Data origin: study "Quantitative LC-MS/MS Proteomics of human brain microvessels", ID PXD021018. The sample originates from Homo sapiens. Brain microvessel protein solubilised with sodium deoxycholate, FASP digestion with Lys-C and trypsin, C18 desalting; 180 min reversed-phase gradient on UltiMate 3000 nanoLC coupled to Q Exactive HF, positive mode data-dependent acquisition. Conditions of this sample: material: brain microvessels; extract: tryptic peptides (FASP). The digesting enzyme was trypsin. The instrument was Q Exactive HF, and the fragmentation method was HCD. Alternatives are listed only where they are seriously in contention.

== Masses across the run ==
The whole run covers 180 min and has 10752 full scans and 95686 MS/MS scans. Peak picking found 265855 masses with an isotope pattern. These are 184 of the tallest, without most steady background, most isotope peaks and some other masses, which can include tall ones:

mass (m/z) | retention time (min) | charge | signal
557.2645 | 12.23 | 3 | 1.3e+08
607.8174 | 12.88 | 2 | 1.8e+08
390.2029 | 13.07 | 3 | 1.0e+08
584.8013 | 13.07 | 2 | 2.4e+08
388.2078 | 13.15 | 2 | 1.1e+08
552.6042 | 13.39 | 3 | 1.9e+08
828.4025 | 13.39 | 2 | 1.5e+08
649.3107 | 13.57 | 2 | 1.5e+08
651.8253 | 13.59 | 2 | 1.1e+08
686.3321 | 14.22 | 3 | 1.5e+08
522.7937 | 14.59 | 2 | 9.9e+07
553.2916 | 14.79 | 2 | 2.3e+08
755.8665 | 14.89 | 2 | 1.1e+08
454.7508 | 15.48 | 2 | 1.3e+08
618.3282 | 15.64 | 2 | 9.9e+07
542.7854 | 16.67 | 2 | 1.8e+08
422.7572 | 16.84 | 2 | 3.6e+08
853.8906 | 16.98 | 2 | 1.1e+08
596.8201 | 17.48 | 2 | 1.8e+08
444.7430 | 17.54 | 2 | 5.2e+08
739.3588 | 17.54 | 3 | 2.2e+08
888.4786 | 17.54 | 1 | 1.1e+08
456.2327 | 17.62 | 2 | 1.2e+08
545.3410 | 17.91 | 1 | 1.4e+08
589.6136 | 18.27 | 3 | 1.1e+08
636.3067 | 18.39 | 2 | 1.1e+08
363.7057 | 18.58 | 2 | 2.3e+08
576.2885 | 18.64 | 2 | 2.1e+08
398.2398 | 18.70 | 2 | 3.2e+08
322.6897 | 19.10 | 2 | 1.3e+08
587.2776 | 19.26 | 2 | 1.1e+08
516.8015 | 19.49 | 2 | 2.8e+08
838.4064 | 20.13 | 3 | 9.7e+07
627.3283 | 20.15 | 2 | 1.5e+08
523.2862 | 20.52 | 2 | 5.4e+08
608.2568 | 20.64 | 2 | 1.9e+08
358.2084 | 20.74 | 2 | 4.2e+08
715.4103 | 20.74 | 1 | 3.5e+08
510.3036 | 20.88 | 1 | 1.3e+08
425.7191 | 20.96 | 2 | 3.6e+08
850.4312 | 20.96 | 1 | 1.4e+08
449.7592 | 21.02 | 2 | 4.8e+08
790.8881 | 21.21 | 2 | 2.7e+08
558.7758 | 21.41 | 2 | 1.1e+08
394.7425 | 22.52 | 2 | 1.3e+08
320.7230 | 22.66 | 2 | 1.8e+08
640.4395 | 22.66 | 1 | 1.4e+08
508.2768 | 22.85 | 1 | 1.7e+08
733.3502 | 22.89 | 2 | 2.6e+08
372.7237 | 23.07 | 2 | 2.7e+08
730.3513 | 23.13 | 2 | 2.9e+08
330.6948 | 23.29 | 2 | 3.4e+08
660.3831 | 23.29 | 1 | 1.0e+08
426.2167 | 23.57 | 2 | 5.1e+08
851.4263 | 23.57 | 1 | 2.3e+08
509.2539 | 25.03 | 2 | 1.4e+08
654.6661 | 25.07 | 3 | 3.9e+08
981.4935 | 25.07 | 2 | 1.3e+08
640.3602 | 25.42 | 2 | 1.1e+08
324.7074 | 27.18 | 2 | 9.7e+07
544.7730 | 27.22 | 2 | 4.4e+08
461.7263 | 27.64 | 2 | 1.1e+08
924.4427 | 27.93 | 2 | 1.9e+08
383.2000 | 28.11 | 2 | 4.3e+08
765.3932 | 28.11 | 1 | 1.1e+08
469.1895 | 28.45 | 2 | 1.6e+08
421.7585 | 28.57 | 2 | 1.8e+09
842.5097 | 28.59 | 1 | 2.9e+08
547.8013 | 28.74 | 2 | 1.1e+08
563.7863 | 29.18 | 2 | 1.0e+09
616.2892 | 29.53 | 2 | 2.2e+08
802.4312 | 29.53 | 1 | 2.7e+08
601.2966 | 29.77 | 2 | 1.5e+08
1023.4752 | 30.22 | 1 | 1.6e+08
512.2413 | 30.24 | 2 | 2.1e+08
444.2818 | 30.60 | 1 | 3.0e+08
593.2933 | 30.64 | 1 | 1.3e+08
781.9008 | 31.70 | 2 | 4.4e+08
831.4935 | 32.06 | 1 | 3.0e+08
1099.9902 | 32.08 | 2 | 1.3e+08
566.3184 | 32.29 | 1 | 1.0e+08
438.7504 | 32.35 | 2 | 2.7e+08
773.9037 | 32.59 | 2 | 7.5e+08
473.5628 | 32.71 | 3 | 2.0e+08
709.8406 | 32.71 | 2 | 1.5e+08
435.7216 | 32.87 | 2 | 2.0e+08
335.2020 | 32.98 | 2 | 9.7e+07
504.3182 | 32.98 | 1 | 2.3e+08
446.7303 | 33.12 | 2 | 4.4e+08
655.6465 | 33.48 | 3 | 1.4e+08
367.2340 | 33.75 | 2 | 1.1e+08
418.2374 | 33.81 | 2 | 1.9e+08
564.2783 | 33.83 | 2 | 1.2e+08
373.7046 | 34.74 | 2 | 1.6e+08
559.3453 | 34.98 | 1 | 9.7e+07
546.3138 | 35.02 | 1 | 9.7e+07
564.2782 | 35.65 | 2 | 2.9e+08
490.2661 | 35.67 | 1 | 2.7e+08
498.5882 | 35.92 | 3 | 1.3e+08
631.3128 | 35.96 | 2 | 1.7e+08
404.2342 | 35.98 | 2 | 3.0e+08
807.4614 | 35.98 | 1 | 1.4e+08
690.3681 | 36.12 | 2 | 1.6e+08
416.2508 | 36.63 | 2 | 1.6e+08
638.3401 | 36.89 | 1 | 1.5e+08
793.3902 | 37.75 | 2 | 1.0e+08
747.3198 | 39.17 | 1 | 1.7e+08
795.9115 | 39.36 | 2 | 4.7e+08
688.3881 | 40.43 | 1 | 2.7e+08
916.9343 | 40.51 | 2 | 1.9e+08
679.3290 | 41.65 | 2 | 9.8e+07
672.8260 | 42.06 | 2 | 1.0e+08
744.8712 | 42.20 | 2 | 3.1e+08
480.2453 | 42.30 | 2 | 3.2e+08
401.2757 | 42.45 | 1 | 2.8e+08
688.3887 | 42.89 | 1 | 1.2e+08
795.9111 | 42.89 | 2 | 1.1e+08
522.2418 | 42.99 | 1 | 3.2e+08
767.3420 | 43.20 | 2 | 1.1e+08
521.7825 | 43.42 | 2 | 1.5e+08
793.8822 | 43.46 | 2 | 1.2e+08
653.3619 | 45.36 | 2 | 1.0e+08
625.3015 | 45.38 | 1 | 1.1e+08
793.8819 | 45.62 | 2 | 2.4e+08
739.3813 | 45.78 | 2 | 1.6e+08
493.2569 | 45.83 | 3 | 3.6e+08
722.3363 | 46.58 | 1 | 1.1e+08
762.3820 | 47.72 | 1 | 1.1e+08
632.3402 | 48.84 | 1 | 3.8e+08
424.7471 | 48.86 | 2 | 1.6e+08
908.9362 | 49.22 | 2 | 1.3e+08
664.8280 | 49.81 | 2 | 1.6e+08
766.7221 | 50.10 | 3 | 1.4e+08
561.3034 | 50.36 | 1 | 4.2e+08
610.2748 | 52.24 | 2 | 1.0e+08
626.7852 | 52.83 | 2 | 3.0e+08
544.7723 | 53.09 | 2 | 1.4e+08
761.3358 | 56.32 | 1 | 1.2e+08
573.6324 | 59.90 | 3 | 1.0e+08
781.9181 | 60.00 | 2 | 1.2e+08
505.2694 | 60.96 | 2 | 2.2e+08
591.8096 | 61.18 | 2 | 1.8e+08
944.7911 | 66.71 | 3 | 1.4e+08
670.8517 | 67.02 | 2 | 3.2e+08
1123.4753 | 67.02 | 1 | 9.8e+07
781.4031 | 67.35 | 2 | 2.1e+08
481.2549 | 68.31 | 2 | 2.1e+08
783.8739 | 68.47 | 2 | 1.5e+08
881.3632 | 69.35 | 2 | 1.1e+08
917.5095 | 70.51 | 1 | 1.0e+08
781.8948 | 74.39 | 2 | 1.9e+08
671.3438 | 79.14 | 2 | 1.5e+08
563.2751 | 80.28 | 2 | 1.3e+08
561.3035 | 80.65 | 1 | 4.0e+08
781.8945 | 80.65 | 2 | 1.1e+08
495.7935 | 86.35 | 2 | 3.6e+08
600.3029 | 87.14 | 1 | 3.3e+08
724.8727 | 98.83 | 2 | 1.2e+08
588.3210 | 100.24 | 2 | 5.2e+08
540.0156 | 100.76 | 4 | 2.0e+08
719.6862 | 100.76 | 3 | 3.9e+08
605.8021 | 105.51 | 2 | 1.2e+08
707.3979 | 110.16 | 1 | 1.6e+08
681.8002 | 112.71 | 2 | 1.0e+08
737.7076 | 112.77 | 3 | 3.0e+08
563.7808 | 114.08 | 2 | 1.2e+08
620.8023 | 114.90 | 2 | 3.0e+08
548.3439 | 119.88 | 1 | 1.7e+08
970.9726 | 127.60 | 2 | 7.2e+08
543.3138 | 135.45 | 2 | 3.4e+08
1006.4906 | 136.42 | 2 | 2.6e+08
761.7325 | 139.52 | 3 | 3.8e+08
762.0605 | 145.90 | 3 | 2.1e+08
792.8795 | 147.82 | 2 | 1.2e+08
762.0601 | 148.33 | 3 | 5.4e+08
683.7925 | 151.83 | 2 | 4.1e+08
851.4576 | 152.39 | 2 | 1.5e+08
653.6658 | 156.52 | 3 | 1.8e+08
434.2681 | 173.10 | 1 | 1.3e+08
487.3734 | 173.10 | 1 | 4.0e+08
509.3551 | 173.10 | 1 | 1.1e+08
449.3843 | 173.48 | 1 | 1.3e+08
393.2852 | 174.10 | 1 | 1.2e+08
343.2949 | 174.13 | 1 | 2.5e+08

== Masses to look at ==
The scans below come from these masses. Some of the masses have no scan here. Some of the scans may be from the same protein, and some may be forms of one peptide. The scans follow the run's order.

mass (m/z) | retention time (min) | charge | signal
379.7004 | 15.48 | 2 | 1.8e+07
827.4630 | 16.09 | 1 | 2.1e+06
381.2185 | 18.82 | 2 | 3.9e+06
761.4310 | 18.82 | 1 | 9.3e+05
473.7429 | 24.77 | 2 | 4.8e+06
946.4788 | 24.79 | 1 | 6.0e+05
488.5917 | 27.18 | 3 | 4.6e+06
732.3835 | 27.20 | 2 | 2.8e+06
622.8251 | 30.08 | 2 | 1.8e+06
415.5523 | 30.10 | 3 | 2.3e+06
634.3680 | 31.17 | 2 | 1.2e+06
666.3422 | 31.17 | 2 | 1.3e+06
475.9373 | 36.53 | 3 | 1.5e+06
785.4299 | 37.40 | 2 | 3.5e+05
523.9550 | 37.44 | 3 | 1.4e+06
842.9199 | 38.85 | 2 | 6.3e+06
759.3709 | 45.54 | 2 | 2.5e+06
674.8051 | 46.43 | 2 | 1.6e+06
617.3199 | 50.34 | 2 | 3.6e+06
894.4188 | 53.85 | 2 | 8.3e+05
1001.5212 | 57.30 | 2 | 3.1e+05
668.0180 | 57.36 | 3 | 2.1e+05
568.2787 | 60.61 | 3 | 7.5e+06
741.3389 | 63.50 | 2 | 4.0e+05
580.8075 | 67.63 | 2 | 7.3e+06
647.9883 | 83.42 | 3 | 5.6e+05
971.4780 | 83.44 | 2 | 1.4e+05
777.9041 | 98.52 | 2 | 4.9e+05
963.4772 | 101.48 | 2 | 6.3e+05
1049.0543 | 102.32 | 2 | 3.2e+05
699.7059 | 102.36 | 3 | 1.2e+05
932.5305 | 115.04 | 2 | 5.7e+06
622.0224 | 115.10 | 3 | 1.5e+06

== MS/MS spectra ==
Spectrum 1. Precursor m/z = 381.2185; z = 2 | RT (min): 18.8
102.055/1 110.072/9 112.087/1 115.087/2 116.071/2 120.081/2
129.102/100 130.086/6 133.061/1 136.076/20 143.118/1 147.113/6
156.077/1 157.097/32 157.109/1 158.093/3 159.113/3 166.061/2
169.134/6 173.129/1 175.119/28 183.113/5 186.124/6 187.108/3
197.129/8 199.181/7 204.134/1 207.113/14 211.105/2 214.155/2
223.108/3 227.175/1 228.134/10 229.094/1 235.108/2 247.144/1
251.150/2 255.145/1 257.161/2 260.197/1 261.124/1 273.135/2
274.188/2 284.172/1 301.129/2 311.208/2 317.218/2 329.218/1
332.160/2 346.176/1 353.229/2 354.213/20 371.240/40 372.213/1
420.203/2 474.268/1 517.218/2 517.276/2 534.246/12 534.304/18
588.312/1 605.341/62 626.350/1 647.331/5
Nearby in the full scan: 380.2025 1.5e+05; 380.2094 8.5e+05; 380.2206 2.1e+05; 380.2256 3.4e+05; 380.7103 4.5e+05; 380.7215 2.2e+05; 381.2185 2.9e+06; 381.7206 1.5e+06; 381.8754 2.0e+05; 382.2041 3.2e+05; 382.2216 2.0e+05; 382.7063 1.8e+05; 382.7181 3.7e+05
Assignment: GVAYPVR (confidence 99%)
Marked peaks: 112.087 R-17 immonium, 129.102 a2, 136.076 Y immonium, 157.097 b2, 157.109 y1-18, 158.093 y1-17, 169.134 internal PV-28, 175.119 y1, 197.129 internal PV, 207.113 internal AY-28, 228.134 b3, 235.108 internal AY, 257.161 y2-17, 261.124 internal YP, 274.188 y2, 332.160 internal AYP, 353.229 y3-18, 354.213 y3-17, 371.240 y3, 372.213 precursor-18(2+), 517.276 y4-17, 534.304 y4, 588.312 y5-17, 605.341 y5

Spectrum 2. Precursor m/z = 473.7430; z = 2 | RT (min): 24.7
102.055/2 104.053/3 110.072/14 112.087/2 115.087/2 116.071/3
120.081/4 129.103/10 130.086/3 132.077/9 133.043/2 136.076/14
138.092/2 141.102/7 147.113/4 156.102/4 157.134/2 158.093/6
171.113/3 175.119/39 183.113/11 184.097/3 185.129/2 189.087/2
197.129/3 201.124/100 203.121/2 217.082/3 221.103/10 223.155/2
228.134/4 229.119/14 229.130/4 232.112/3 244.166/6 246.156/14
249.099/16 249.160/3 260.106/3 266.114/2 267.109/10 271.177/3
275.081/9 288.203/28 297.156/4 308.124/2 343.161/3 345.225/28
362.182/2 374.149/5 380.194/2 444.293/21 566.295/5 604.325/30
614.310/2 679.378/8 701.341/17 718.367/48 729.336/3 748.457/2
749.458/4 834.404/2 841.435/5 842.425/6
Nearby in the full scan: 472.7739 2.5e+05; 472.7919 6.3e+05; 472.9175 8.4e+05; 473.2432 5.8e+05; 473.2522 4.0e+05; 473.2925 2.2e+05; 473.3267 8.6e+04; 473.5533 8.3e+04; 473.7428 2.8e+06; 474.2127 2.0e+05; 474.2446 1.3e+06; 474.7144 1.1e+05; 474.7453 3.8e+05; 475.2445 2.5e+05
Assignment: DLNC[Carbamidomethyl]VVAR (confidence 99%)
Marked peaks: 112.087 R-17 immonium, 133.043 C(cam) immonium, 158.093 y1-17, 171.113 internal VA, 175.119 y1, 201.124 a2, 228.134 internal LN, 229.119 b2, 229.130 y2-17, 232.112 internal C[Carbamidomethyl]V-28, 246.156 y2, 260.106 internal C[Carbamidomethyl]V, 275.081 internal NC[Carbamidomethyl], 343.161 b3, 345.225 y3, 374.149 internal NC[Carbamidomethyl]V, 444.293 y4, 604.325 y5, 718.367 y6

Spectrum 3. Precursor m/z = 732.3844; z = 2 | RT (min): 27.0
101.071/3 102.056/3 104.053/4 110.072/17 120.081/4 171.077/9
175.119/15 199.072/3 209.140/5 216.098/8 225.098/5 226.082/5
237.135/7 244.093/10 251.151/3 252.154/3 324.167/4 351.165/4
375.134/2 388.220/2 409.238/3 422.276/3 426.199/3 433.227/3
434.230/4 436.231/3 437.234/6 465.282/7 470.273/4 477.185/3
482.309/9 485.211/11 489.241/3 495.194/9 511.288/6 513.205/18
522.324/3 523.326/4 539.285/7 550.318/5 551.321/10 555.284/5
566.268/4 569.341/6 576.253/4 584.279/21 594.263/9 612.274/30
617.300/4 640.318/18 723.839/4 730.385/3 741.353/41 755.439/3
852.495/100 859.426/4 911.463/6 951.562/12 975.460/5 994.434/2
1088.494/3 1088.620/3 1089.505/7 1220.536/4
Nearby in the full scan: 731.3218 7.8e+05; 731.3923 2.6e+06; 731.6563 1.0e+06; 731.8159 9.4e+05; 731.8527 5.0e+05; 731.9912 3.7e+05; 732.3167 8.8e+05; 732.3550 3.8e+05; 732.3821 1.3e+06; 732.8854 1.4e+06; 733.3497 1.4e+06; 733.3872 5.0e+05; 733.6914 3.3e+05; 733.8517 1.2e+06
Assignment: GSGSSHVPSVSPPIR (confidence 99%)
Marked peaks: 110.072 H immonium, 175.119 y1, 209.140 internal HV-28, 225.098 internal SH, 237.135 internal HV, 324.167 internal SHV, 465.282 y4-17, 482.309 y4, 485.211 a6, 495.194 b6-18, 513.205 b6, 569.341 y5, 584.279 a7, 594.263 b7-18, 612.274 b7, 755.439 y7, 852.495 y8, 951.562 y9, 1088.620 y10

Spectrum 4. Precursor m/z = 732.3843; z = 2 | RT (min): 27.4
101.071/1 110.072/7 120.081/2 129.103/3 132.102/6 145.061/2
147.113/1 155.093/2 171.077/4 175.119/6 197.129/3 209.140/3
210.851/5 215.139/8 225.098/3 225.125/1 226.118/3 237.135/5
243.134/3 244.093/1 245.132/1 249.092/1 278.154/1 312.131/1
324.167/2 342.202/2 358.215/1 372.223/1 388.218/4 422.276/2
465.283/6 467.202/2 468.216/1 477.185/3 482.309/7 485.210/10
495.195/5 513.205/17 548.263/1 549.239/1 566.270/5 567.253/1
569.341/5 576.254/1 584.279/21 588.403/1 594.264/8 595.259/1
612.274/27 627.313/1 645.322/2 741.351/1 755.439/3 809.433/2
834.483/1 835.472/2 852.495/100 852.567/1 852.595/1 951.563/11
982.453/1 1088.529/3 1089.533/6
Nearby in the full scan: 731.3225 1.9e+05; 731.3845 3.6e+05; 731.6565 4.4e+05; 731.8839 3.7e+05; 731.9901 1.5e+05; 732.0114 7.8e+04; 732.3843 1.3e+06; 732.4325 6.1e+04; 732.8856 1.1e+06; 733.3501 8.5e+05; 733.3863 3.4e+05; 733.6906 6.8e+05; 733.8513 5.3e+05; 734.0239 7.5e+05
Same precursor as scan 3 and at about the same time. The peaks in common include that scan's b6, b7, y1, y4, y5, y7, y8 and y9.
Assignment: GSGSSHVPSVSPPIR (confidence 99%)
Marked peaks: 110.072 H immonium, 145.061 b2, 175.119 y1, 197.129 internal VP, 209.140 internal HV-28, 225.098 internal SH, 237.135 internal HV, 312.131 internal SSH, 324.167 internal SHV, 465.283 y4-17, 482.309 y4, 485.210 a6, 495.195 b6-18, 513.205 b6, 569.341 y5, 584.279 a7, 594.264 b7-18, 612.274 b7, 645.322 b14(2+), 755.439 y7, 834.483 y8-18, 835.472 y8-17, 852.495 y8, 951.563 y9, 982.453 b11

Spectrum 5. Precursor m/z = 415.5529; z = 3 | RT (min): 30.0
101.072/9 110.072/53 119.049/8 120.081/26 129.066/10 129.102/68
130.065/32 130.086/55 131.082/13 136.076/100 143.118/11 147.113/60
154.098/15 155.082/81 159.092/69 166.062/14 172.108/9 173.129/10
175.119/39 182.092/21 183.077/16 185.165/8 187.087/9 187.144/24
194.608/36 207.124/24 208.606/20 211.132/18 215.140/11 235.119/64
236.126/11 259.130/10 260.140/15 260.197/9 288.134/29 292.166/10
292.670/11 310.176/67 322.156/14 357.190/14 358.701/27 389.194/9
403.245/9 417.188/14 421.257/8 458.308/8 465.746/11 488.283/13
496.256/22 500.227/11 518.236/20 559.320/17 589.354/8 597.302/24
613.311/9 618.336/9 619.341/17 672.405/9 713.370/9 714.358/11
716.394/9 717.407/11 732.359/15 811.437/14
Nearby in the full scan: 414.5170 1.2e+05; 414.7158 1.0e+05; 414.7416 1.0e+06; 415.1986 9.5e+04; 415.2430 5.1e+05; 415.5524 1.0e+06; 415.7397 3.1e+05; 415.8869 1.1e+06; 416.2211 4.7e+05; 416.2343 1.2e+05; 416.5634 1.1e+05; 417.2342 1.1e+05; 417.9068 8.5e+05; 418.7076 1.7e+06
Assignment: QAPHTITWYK (confidence 99%)
Marked peaks: 101.072 a1, 110.072 H immonium, 129.102 y1-18, 130.086 y1-17, 136.076 Y immonium, 147.113 y1, 159.092 W immonium, 172.108 a2, 182.092 b2-18, 183.077 b2-17, 187.144 internal TI-28, 207.124 internal PH-28, 208.606 b4-18(2+), 215.140 internal TI, 235.119 internal PH, 259.130 b5-18(2+), 260.140 internal TW-28, 288.134 internal TW, 292.166 y2-18, 310.176 y2, 417.188 b4-17, 465.746 y7-18(2+), 496.256 y3, 518.236 b5-17, 597.302 y4, 732.359 b7-17, 811.437 y6

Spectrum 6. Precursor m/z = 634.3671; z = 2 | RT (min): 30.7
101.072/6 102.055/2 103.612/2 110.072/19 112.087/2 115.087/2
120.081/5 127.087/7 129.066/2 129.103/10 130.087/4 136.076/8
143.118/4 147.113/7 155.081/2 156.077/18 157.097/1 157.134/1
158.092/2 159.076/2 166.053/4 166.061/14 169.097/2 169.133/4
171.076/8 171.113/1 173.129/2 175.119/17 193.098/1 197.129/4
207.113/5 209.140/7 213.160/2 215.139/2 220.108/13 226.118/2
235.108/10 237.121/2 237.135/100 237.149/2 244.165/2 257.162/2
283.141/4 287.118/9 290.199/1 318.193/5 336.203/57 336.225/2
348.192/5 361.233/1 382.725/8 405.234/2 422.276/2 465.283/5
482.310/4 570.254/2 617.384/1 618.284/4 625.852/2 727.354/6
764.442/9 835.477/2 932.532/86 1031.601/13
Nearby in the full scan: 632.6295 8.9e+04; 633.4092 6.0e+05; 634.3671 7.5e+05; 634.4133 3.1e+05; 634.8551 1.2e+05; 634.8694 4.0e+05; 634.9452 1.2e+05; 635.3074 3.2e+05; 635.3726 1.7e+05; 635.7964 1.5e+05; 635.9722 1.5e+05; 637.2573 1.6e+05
Assignment: VHVPAPGGAPPIR (confidence 99%)
Marked peaks: 101.072 internal GA-28, 110.072 H immonium, 112.087 R-17 immonium, 127.087 internal PG-28, 129.066 internal GA, 155.081 internal PG, 158.092 y1-17, 169.097 internal PA, 169.133 internal VP-28, 175.119 y1, 197.129 internal VP, 209.140 a2, 226.118 internal APG, 237.135 b2, 283.141 internal APGG, 318.193 b3-18, 336.203 b3, 382.725 y8(2+), 465.283 y4-17, 482.310 y4, 625.852 precursor-17(2+), 764.442 y8, 835.477 y9, 932.532 y10, 1031.601 y11

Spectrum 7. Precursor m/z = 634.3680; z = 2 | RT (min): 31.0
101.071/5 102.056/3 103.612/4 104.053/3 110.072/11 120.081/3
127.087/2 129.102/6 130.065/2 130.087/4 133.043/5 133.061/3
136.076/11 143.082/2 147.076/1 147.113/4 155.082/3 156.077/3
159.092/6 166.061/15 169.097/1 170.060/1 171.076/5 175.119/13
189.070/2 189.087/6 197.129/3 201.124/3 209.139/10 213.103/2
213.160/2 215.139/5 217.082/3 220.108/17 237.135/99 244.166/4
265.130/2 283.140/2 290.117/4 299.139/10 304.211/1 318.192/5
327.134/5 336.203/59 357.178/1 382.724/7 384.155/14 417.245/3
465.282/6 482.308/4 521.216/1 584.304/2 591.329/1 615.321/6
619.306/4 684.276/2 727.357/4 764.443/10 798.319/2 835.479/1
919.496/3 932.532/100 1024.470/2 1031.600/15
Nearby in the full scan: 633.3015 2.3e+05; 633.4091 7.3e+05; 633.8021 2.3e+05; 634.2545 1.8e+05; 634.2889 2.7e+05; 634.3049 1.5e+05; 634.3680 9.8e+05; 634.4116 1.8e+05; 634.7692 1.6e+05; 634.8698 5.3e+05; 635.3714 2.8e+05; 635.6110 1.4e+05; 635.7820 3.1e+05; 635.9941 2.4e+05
The same precursor as scan 6 and at about the same time. Recurring here: that scan's b3, y1, y4, y8, y8(2+), y9, y10 and y11.
Assignment: VHVPAPGGAPPIR (confidence 99%)
Marked peaks: 110.072 H immonium, 127.087 internal PG-28, 155.082 internal PG, 169.097 internal PA, 175.119 y1, 197.129 internal VP, 209.139 a2, 237.135 b2, 283.140 internal APGG, 318.192 b3-18, 336.203 b3, 382.724 y8(2+), 465.282 y4-17, 482.308 y4, 764.443 y8, 835.479 y9, 932.532 y10, 1031.600 y11

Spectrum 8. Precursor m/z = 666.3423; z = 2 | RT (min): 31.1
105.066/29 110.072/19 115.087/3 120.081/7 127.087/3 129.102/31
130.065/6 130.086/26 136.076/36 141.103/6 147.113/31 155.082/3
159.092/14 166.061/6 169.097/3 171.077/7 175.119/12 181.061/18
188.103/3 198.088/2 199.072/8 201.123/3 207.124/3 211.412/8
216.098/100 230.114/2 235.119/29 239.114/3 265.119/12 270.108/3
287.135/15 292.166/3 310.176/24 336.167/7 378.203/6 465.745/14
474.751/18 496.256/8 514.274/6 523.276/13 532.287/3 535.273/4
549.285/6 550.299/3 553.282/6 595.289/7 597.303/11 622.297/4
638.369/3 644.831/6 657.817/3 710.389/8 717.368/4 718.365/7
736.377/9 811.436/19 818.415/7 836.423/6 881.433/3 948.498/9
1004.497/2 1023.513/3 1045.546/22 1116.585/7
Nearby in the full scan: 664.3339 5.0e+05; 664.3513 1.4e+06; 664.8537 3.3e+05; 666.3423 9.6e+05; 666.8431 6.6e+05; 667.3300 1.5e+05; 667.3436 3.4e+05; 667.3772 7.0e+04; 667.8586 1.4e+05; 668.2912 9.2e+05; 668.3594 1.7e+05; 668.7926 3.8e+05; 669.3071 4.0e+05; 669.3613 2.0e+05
Compared with scan 5, the neutral mass is about 87.03 Da heavier. Recurring here: scan 5's y1, y2, y3, y4 and y6.
Assignment: SQAPHTITWYK (confidence 99%)
Marked peaks: 110.072 H immonium, 129.102 y1-18, 130.086 y1-17, 136.076 Y immonium, 141.103 internal AP-28, 147.113 y1, 159.092 W immonium, 169.097 internal AP, 188.103 a2, 198.088 b2-18, 199.072 b2-17, 207.124 internal PH-28, 216.098 b2, 235.119 internal PH, 239.114 internal HT, 270.108 b3-17, 287.135 b3, 292.166 y2-18, 310.176 y2, 336.167 internal PHT, 465.745 y7-18(2+), 474.751 y7(2+), 496.256 y3, 514.274 y8-18(2+), 523.276 y8(2+), 550.299 internal PHTIT, 597.303 y4, 622.297 b6, 710.389 y5, 717.368 b7-18, 736.377 internal PHTITW, 811.436 y6, 818.415 b8-18, 836.423 b8, 948.498 y7, 1004.497 b9-18, 1045.546 y8, 1116.585 y9

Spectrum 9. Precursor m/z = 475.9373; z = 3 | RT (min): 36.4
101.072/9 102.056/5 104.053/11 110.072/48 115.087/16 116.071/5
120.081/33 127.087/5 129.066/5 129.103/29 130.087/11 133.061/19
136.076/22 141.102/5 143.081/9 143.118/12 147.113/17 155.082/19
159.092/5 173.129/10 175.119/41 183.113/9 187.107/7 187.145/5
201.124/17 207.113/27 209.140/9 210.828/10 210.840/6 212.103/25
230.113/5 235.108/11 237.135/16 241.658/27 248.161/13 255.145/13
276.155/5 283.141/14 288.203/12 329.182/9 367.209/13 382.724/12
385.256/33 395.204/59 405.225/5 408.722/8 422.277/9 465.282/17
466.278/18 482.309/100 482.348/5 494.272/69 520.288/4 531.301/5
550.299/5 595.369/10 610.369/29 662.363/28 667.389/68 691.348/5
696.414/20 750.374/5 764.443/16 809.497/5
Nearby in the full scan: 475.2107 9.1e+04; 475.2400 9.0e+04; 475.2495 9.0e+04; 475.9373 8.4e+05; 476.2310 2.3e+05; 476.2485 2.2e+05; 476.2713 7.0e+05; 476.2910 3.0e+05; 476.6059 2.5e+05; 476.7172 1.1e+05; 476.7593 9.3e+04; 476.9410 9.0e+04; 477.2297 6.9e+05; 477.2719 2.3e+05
Against scan 7, the neutral mass is about 158.07 Da heavier. Recurring here: scan 7's y1, y4, y8 and y8(2+). Moved by the same mass: scan 7's b2 to 395.204 (b4 here), b3 to 494.272 (b5 here).
Assignment: SAVHVPAPGGAPPIR (confidence 99%)
Marked peaks: 101.072 internal GA-28, 110.072 H immonium, 127.087 internal PG-28, 129.066 internal GA, 155.082 internal PG, 175.119 y1, 209.140 internal VH-28, 212.103 internal PGG, 237.135 internal VH, 241.658 y4(2+), 283.141 internal APGG, 288.203 y2, 367.209 a4, 382.724 y8(2+), 385.256 y3, 395.204 b4, 405.225 internal HVPA, 408.722 b9(2+), 465.282 y4-17, 466.278 a5, 482.309 y4, 494.272 b5, 610.369 y6, 662.363 b7, 667.389 y7, 764.443 y8

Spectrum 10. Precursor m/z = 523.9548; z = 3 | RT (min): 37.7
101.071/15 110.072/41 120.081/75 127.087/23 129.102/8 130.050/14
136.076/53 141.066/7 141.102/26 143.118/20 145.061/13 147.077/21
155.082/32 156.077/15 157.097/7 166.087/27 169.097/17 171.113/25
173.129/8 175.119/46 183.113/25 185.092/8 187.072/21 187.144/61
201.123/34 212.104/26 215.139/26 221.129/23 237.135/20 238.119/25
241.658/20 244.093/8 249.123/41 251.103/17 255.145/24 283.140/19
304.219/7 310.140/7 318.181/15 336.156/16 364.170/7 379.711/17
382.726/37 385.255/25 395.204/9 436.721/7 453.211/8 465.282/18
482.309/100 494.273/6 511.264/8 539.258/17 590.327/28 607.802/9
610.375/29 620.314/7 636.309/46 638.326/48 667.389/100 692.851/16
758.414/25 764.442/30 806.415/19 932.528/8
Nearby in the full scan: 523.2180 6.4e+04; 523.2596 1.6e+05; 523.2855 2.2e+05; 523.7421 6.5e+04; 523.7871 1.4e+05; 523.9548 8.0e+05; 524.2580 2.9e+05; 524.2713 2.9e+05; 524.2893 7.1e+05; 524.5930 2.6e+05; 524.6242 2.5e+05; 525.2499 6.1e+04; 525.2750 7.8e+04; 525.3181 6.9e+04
Compared with scan 9, the neutral mass is about 144.05 Da heavier. The peaks in common include that scan's y1, y3, y4, y4(2+), y7, y8 and y8(2+). Moved by the same mass: that scan's b4 to 539.258 (b6 here), b5 to 638.326 (b7 here), b7 to 806.415 (b9 here).
Assignment: GSSAVHVPAPGGAPPIR (confidence 99%)
Marked peaks: 110.072 H immonium, 145.061 b2, 175.119 y1, 212.104 internal PGG, 241.658 y4(2+), 283.140 internal APGG, 382.726 y8(2+), 385.255 y3, 395.204 internal SAVH, 465.282 y4-17, 482.309 y4, 511.264 a6, 539.258 b6, 620.314 b7-18, 638.326 b7, 667.389 y7, 764.442 y8, 806.415 b9, 932.528 y10

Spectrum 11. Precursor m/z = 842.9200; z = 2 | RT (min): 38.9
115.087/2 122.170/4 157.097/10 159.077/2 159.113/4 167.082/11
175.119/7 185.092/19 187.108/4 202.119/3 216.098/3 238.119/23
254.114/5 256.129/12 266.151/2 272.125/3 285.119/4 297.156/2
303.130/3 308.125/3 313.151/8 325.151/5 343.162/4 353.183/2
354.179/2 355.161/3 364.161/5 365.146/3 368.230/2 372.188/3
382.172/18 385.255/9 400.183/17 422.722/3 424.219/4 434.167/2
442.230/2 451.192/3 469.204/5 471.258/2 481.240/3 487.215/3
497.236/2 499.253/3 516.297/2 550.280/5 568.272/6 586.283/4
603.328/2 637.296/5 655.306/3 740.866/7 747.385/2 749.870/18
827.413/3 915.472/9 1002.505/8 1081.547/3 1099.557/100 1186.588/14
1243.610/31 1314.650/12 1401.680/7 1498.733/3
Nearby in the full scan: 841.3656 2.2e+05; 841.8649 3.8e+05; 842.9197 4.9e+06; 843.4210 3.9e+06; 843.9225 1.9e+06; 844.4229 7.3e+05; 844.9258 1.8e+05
Assignment: VSPSAGSPSAPGSSMPIR (confidence 99%)
Marked peaks: 157.097 internal SP-28, 159.077 internal SA, 159.113 a2, 167.082 internal SP-18, 175.119 y1, 185.092 internal SP, 187.108 b2, 216.098 internal SAG, 238.119 internal PSA-18, 254.114 internal SPS-18, 256.129 internal PSA, 266.151 b3-18, 272.125 internal SPS, 303.130 internal SAGS, 313.151 internal PSAG, 343.162 internal SPSA, 353.183 b4-18, 368.230 y3-17, 385.255 y3, 400.183 internal PSAGS, 424.219 b5-18, 442.230 b5, 471.258 a6, 481.240 b6-18, 497.236 internal PSAGSP, 499.253 b6, 516.297 y4, 550.280 y11(2+), 568.272 b7-18, 586.283 b7, 603.328 y5, 740.866 y16-18(2+), 747.385 y7, 749.870 y16(2+), 827.413 y8-17, 915.472 y9, 1002.505 y10, 1081.547 y11-18, 1099.557 y11, 1186.588 y12, 1243.610 y13, 1314.650 y14, 1401.680 y15, 1498.733 y16

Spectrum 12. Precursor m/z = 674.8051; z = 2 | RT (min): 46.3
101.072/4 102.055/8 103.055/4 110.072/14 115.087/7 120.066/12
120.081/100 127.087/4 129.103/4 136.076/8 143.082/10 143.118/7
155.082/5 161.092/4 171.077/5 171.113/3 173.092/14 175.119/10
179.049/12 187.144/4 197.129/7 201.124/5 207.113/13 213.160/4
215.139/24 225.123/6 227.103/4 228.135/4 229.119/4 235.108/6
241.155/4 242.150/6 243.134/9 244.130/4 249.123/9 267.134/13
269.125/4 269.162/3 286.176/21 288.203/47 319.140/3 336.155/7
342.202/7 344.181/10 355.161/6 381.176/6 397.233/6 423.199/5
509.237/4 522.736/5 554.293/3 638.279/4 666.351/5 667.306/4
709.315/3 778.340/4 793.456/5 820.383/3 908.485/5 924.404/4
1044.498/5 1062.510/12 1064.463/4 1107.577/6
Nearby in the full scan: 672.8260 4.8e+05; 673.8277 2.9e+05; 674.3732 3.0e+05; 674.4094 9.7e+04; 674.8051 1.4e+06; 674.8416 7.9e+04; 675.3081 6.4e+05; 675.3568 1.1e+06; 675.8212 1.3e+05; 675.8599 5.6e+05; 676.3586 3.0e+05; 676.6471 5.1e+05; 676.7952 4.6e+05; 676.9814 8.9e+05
Assignment: AASGPGPEQEASFT (confidence 90%)
Marked peaks: 101.072 Q immonium, 102.055 y1-18, 115.087 a2, 120.066 y1, 120.081 F immonium, 143.082 b2, 249.123 y2-18, 267.134 y2, 269.125 b4-18, 336.155 y3-18, 355.161 internal PEQ, 381.176 internal PGPE, 423.199 b6-18, 509.237 internal PGPEQ, 638.279 internal PGPEQE, 667.306 b8, 778.340 b9-17, 924.404 b10, 1064.463 b12-18

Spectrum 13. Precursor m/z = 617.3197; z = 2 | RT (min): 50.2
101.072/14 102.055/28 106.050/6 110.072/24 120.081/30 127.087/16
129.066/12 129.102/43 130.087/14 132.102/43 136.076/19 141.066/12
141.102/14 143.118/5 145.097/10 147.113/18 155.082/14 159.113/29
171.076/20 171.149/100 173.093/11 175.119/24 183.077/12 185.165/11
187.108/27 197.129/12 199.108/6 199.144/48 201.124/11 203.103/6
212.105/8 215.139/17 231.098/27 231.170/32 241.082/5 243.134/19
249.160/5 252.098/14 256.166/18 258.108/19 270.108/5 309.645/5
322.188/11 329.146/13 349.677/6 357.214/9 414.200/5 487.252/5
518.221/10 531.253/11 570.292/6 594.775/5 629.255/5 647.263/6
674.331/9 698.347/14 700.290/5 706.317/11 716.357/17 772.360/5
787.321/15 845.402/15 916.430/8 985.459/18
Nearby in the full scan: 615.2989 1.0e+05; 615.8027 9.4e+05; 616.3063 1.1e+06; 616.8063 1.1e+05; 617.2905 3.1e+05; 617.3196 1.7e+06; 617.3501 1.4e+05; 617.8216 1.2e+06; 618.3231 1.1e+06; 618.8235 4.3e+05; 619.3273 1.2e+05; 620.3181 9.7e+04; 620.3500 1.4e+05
Assignment: VVGSSGTQEASVL (confidence 99%)
Marked peaks: 101.072 Q immonium, 102.055 E immonium, 132.102 y1, 171.149 a2, 199.144 b2, 231.170 y2, 256.166 b3, 329.146 internal QEA, 487.252 b6, 570.292 b7-18, 698.347 b8-18, 716.357 b8, 845.402 b9, 916.430 b10, 985.459 b11-18

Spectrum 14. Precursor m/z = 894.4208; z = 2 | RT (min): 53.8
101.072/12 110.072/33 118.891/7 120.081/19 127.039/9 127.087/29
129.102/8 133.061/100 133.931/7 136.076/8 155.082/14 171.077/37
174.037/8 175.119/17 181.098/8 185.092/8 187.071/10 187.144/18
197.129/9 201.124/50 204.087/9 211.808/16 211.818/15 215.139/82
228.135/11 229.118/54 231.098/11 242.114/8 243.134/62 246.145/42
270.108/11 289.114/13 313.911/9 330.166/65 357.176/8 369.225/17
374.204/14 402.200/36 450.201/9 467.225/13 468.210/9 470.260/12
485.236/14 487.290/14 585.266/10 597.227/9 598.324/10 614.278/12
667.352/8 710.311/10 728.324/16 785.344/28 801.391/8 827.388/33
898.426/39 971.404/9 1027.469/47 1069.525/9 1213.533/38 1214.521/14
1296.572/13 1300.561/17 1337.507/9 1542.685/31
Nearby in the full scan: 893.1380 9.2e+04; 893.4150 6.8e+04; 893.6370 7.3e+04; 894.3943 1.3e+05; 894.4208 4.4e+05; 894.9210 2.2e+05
Assignment: IESSSSHVAEGETLDLN (confidence 99%)
Marked peaks: 110.072 H immonium, 133.061 y1, 187.071 internal EG, 215.139 a2, 228.135 y2-18, 229.118 y2-17, 231.098 internal ET, 243.134 b2, 246.145 y2, 330.166 b3, 357.176 internal VAEG, 710.311 b7-18, 728.324 b7, 827.388 b8, 898.426 b9, 1027.469 b10, 1213.533 b12, 1296.572 b13-18, 1542.685 b15

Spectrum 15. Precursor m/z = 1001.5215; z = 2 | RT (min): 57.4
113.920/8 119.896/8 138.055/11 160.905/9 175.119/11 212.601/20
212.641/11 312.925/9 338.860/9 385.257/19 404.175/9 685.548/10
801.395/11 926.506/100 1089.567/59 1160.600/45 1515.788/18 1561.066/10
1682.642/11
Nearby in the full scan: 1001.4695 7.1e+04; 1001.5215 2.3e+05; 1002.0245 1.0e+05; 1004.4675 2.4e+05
Assignment: VTGTQGANLAYPAGSTQPIR (confidence 90%)
Marked peaks: 175.119 y1, 385.257 y3, 926.506 y9, 1089.567 y10, 1160.600 y11, 1515.788 y15

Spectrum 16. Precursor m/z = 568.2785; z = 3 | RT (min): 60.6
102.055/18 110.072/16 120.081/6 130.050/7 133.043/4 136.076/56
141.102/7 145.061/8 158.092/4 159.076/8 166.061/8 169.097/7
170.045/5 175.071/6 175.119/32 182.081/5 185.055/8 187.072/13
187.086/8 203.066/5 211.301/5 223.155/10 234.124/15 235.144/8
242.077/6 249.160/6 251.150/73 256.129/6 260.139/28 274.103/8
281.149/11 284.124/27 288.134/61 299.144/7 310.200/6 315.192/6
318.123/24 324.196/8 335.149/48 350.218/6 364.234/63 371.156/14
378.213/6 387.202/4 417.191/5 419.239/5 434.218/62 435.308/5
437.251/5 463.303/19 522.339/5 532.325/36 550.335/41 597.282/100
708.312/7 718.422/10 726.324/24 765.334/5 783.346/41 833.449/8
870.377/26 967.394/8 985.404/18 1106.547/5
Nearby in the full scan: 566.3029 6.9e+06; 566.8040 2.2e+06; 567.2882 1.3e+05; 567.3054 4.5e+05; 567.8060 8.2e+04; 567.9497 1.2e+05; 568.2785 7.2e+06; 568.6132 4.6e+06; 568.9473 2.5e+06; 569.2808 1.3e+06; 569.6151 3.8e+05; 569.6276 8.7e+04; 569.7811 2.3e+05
Assignment: LHLVSPADSGEYVC[Carbamidomethyl]R (confidence 99%)
Marked peaks: 102.055 E immonium, 110.072 H immonium, 133.043 C(cam) immonium, 136.076 Y immonium, 141.102 internal PA-28, 145.061 internal SG, 158.092 y1-17, 159.076 internal AD-28, 169.097 internal PA, 175.071 internal DS-28, 175.119 y1, 185.055 internal DS-18, 187.072 internal AD, 203.066 internal DS, 223.155 a2, 251.150 b2, 256.129 internal SPA, 274.103 internal ADS, 284.124 internal PAD, 299.144 y4(2+), 315.192 b6-18(2+), 318.123 y2-17, 324.196 b6(2+), 335.149 y2, 350.218 internal HLV, 364.234 b3, 371.156 internal SPAD, 417.191 y3-17, 434.218 y3, 435.308 a4, 437.251 internal HLVS, 463.303 b4, 522.339 a5, 532.325 b5-18, 550.335 b5, 597.282 y4, 708.312 y5-18, 718.422 b7, 726.324 y5, 765.334 y6-18, 783.346 y6, 833.449 b8, 870.377 y7, 967.394 y8-18, 985.404 y8, 1106.547 b11

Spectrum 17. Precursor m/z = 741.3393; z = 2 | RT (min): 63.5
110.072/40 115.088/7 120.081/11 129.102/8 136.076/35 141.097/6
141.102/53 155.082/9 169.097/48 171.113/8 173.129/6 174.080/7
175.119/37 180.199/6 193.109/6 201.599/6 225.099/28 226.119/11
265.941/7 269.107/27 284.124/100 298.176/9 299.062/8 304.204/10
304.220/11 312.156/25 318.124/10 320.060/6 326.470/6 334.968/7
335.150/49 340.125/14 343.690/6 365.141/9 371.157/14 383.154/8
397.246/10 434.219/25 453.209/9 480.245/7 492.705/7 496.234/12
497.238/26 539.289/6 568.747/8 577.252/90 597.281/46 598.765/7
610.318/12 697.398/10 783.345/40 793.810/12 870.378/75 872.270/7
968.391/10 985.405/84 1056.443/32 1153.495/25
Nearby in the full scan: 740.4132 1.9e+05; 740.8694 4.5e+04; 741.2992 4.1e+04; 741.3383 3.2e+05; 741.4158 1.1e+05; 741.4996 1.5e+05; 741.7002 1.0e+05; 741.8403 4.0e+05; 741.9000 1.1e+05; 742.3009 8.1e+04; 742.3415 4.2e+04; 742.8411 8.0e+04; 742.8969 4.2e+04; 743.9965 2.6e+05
Assignment: QVTPADSGEYVC[Carbamidomethyl]R (confidence 99%)
Marked peaks: 136.076 Y immonium, 141.102 internal PA-28, 169.097 internal PA, 175.119 y1, 284.124 internal PAD, 298.176 internal VTP, 312.156 b3-17, 318.124 y2-17, 335.150 y2, 371.157 internal PADS, 434.219 y3, 480.245 b5-17, 577.252 y10(2+), 597.281 y4, 783.345 y6, 870.378 y7, 985.405 y8, 1056.443 y9, 1153.495 y10

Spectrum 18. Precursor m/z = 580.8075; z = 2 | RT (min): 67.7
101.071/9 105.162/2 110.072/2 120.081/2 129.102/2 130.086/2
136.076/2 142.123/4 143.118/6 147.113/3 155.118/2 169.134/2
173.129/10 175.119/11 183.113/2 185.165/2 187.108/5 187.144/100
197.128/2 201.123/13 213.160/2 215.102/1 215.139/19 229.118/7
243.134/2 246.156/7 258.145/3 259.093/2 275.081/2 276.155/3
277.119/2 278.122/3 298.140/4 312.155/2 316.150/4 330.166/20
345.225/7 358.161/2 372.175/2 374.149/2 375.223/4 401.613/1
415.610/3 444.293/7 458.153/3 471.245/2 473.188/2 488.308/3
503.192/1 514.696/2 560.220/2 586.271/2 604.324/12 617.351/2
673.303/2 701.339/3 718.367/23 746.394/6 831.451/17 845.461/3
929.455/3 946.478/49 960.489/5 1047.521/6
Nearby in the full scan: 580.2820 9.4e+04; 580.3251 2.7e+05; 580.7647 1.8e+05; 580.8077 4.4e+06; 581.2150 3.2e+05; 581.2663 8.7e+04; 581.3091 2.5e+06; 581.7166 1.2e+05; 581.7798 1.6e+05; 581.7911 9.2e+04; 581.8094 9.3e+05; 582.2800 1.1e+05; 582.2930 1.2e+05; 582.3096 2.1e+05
Relative to scan 2, the neutral mass is about 214.13 Da heavier. Recurring here: scan 2's y1, y2, y3, y4, y5 and y6.
Assignment: TLDLNC[Carbamidomethyl]VVAR (confidence 99%)
Marked peaks: 175.119 y1, 187.144 a2, 197.128 b2-18, 201.123 internal LD-28, 215.139 b2, 229.118 internal LD, 246.156 y2, 275.081 internal NC[Carbamidomethyl], 312.155 b3-18, 330.166 b3, 345.225 y3, 374.149 internal NC[Carbamidomethyl]V, 444.293 y4, 503.192 internal DLNC[Carbamidomethyl], 604.324 y5, 701.339 y6-17, 718.367 y6, 831.451 y7, 929.455 y8-17, 946.478 y8

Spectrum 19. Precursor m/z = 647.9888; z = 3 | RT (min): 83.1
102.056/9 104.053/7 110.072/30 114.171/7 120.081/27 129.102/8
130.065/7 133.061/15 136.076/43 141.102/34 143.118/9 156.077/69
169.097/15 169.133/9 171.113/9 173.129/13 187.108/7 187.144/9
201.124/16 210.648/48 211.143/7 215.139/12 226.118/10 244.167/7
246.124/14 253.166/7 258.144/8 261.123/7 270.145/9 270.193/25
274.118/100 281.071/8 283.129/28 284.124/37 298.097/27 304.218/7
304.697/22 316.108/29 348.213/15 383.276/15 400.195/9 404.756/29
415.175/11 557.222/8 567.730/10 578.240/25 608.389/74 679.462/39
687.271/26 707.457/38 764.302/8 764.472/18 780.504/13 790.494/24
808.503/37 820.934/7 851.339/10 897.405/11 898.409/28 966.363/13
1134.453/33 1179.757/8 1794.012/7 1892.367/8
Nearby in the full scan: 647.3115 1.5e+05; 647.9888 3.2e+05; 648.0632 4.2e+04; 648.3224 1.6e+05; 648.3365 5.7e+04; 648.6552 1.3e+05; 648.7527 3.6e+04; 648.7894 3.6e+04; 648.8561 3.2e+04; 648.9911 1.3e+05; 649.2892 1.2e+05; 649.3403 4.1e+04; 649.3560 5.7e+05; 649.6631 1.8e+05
Assignment: LRIPQVTPADSGEYVC[Carbamidomethyl]H (confidence 99%)
Marked peaks: 102.056 E immonium, 110.072 H immonium, 136.076 Y immonium, 141.102 internal PA-28, 156.077 y1, 169.097 internal PA, 173.129 internal VT-28, 201.124 internal VT, 211.143 internal IP, 226.118 internal PQ, 253.166 b2-17, 270.145 internal TPA, 270.193 b2, 284.124 internal PAD, 298.097 y2-18, 304.697 b5(2+), 316.108 y2, 383.276 b3, 404.756 b7(2+), 415.175 y3, 557.222 internal PADSGE, 567.730 y10(2+), 578.240 y4, 608.389 b5, 679.462 a6, 707.457 b6, 764.302 y6, 780.504 a7, 790.494 b7-18, 808.503 b7, 851.339 y7, 966.363 y8, 1134.453 y10

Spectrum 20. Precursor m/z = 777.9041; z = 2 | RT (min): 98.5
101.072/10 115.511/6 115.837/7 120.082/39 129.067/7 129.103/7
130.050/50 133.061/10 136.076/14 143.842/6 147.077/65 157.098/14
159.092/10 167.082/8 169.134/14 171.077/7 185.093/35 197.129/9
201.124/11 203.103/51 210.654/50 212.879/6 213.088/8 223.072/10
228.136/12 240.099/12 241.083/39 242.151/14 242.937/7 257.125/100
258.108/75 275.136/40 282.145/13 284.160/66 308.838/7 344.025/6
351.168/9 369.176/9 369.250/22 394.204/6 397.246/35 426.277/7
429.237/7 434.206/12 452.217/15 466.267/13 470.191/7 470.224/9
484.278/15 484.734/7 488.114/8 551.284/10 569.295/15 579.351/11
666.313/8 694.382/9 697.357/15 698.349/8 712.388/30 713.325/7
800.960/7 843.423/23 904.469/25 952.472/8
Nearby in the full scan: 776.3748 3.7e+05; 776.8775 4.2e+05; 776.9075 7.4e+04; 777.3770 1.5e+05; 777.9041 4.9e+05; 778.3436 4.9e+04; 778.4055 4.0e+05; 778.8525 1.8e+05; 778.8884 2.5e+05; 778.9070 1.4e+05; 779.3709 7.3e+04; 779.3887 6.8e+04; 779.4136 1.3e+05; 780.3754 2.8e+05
Assignment: SPVISIDPPSSTVQQ (confidence 99%)
Marked peaks: 101.072 Q immonium, 129.067 y1-18, 130.050 y1-17, 147.077 y1, 157.098 a2, 167.082 b2-18, 169.134 internal PV-28, 185.093 b2, 197.129 internal PV, 201.124 internal IS, 213.088 internal DP, 228.136 internal VQ, 257.125 y2-18, 258.108 y2-17, 275.136 y2, 282.145 internal PPS, 284.160 b3, 369.176 internal PPSS, 369.250 a4, 397.246 b4, 429.237 internal ISID, 466.267 b5-18, 470.224 internal PPSST, 484.278 b5, 569.295 internal PPSSTV, 579.351 b6-18, 694.382 b7-18, 712.388 b7, 843.423 y8

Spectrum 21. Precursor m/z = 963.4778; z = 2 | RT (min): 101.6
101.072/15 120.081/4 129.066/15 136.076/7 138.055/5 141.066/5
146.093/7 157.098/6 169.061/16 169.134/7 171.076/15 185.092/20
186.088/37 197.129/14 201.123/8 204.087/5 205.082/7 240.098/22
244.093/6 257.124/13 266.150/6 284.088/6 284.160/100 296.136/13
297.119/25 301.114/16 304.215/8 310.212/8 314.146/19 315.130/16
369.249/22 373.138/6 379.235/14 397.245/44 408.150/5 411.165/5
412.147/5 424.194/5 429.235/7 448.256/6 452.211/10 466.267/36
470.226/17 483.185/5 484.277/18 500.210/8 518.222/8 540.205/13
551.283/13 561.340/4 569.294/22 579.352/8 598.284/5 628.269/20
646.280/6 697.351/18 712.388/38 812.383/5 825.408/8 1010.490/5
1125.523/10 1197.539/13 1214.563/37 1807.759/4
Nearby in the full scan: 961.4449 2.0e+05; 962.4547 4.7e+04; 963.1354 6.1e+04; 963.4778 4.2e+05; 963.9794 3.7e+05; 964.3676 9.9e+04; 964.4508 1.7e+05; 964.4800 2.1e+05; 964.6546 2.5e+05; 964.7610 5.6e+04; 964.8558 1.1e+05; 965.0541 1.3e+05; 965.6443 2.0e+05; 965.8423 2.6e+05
Compared with scan 20, this peptide measures about 371.15 Da heavier. Shared peaks include scan 20's b2, b3, b4, b5 and b7. Shifted by that mass: that scan's y1 to 518.222 (y5 here), y2 to 646.280 (y6 here), y8 to 1214.563 (y12 here).
Assignment: SPVISIDPPSSTVQQGQDA (confidence 90%)
Marked peaks: 101.072 Q immonium, 157.098 a2, 169.134 internal PV-28, 185.092 b2, 186.088 internal QG, 197.129 internal PV, 201.123 internal IS, 205.082 y2, 244.093 internal QD, 257.124 internal QQ, 266.150 b3-18, 284.160 b3, 301.114 internal GQD, 310.212 internal PVI, 314.146 internal QQG, 315.130 y3-18, 369.249 a4, 373.138 y4-17, 379.235 b4-18, 397.245 b4, 429.235 internal ISID, 466.267 b5-18, 470.226 internal PPSST, 484.277 b5, 500.210 y5-18, 518.222 y5, 569.294 internal PPSSTV, 579.352 b6-18, 628.269 y6-18, 646.280 y6, 712.388 b7, 1197.539 y12-17, 1214.563 y12

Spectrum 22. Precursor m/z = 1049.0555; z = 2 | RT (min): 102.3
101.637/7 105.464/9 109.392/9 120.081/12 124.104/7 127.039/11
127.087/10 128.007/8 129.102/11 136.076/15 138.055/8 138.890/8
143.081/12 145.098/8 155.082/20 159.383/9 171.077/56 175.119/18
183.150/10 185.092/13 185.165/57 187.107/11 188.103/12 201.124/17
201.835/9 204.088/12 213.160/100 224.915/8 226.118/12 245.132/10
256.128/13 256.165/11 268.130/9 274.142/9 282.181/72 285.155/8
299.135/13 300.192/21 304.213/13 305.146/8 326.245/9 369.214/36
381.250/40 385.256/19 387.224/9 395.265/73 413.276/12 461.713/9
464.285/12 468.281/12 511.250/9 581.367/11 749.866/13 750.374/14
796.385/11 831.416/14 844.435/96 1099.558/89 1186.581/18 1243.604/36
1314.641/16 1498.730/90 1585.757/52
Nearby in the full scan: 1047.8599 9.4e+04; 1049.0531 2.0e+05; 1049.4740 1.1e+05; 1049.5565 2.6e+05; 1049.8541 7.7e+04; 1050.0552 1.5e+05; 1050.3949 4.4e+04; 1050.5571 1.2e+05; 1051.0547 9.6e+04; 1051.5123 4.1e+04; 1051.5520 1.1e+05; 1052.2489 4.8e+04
Compared with scan 11, this peptide measures about 412.27 Da heavier. Recurring here: scan 11's y1, y3, y11, y12, y13, y14, y16 and y16(2+).
Assignment: IVISVSPSAGSPSAPGSSMPIR (confidence 99%)
Marked peaks: 127.087 internal PG-28, 155.082 internal PG, 175.119 y1, 185.092 internal SP, 185.165 a2, 187.107 internal SV, 201.124 internal IS, 213.160 b2, 226.118 internal APG, 256.128 internal PSA, 274.142 internal SVS, 282.181 internal VIS-18, 300.192 internal VIS, 326.245 b3, 385.256 y3, 387.224 internal ISVS, 395.265 b4-18, 413.276 b4, 581.367 b6-18, 749.866 y16(2+), 750.374 y16(2+)+i, 844.435 y8, 1099.558 y11, 1186.581 y12, 1243.604 y13, 1314.641 y14, 1498.730 y16, 1585.757 y17

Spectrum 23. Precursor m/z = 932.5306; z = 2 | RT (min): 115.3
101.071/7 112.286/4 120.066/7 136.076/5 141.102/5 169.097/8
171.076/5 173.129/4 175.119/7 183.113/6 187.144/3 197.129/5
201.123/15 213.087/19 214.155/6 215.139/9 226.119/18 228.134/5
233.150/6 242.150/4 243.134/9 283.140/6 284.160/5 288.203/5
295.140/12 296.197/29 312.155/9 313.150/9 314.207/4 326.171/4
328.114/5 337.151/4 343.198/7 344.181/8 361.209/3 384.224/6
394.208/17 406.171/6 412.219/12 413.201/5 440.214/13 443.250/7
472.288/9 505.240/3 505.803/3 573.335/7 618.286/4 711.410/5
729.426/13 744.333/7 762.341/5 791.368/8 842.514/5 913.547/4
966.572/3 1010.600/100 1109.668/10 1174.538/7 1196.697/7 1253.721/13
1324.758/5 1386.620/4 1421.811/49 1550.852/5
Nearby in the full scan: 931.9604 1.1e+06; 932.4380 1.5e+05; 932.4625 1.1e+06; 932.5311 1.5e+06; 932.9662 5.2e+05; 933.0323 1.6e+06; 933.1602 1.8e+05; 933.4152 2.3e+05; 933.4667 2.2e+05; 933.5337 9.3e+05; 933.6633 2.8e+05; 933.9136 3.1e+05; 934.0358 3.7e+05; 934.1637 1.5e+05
Assignment: VTIEPAGSVPALGVTPTVR (confidence 99%)
Marked peaks: 141.102 internal PA-28, 169.097 internal PA, 173.129 a2, 175.119 y1, 183.113 b2-18, 187.144 internal TI-28, 197.129 internal VP, 201.123 b2, 215.139 internal TI, 226.119 internal PAG, 242.150 internal ALG, 243.134 internal IE, 284.160 internal SVP, 296.197 b3-18, 313.150 internal PAGS, 314.207 b3, 326.171 internal TIE-18, 344.181 internal TIE, 412.219 internal PAGSV, 443.250 b4, 472.288 y4, 505.803 y10(2+), 573.335 y5, 711.410 y15(2+), 729.426 y7, 842.514 y8, 913.547 y9, 1010.600 y10, 1109.668 y11, 1196.697 y12, 1253.721 y13, 1324.758 y14, 1421.811 y15, 1550.852 y16

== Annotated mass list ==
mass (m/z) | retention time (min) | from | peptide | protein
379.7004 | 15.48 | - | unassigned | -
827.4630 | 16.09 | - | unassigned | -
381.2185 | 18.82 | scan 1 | GVAYPVR | HSPG2
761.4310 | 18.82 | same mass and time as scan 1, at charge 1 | GVAYPVR | HSPG2
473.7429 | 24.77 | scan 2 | DLNC[Carbamidomethyl]VVAR | HSPG2
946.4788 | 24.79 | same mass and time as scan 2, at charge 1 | DLNC[Carbamidomethyl]VVAR | HSPG2
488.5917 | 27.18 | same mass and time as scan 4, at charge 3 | GSGSSHVPSVSPPIR | HSPG2
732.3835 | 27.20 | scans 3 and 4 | GSGSSHVPSVSPPIR | HSPG2
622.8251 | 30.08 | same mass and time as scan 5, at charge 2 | QAPHTITWYK | HSPG2
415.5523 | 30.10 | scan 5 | QAPHTITWYK | HSPG2
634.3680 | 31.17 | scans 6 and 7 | VHVPAPGGAPPIR | HSPG2
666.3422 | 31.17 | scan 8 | SQAPHTITWYK | HSPG2
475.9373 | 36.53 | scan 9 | SAVHVPAPGGAPPIR | HSPG2
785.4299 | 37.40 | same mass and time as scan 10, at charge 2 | GSSAVHVPAPGGAPPIR | HSPG2
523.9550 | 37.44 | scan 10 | GSSAVHVPAPGGAPPIR | HSPG2
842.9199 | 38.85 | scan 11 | VSPSAGSPSAPGSSMPIR | HSPG2
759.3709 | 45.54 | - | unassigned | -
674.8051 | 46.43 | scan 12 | AASGPGPEQEASFT | HSPG2
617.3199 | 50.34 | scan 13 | VVGSSGTQEASVL | HSPG2
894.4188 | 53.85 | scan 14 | IESSSSHVAEGETLDLN | HSPG2
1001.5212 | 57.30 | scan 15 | VTGTQGANLAYPAGSTQPIR | HSPG2
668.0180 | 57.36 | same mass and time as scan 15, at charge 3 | VTGTQGANLAYPAGSTQPIR | HSPG2
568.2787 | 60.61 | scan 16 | LHLVSPADSGEYVC[Carbamidomethyl]R | HSPG2
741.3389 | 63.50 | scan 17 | QVTPADSGEYVC[Carbamidomethyl]R | HSPG2
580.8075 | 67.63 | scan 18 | TLDLNC[Carbamidomethyl]VVAR | HSPG2
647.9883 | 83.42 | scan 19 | LRIPQVTPADSGEYVC[Carbamidomethyl]H | HSPG2
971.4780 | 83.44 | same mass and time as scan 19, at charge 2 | LRIPQVTPADSGEYVC[Carbamidomethyl]H | HSPG2
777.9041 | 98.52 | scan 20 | SPVISIDPPSSTVQQ | HSPG2
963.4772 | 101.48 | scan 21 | SPVISIDPPSSTVQQGQDA | HSPG2
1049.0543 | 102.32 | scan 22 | IVISVSPSAGSPSAPGSSMPIR | HSPG2
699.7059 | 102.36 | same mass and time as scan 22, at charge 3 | IVISVSPSAGSPSAPGSSMPIR | HSPG2
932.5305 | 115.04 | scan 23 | VTIEPAGSVPALGVTPTVR | HSPG2
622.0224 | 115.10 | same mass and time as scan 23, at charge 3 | VTIEPAGSVPALGVTPTVR | HSPG2

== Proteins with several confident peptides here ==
- Scans 1, 2, 3, 4, 5, 6, 7, 8, 9, 10, 11, 12, 13, 14, 15, 16, 17, 18, 19, 20, 21, 22 and 23: 21 peptides of Basement membrane-specific heparan sulfate proteoglycan core protein (HSPG2, P98160). These scans cover residues 2325-2344, 2422-2440, 2492-2517, 2531-2537, 2559-2569, 2585-2601, 2619-2633, 2646-2655, 2709-2747, 2814-2830, 2978-3006 and 3021-3039 of its 4391 residues.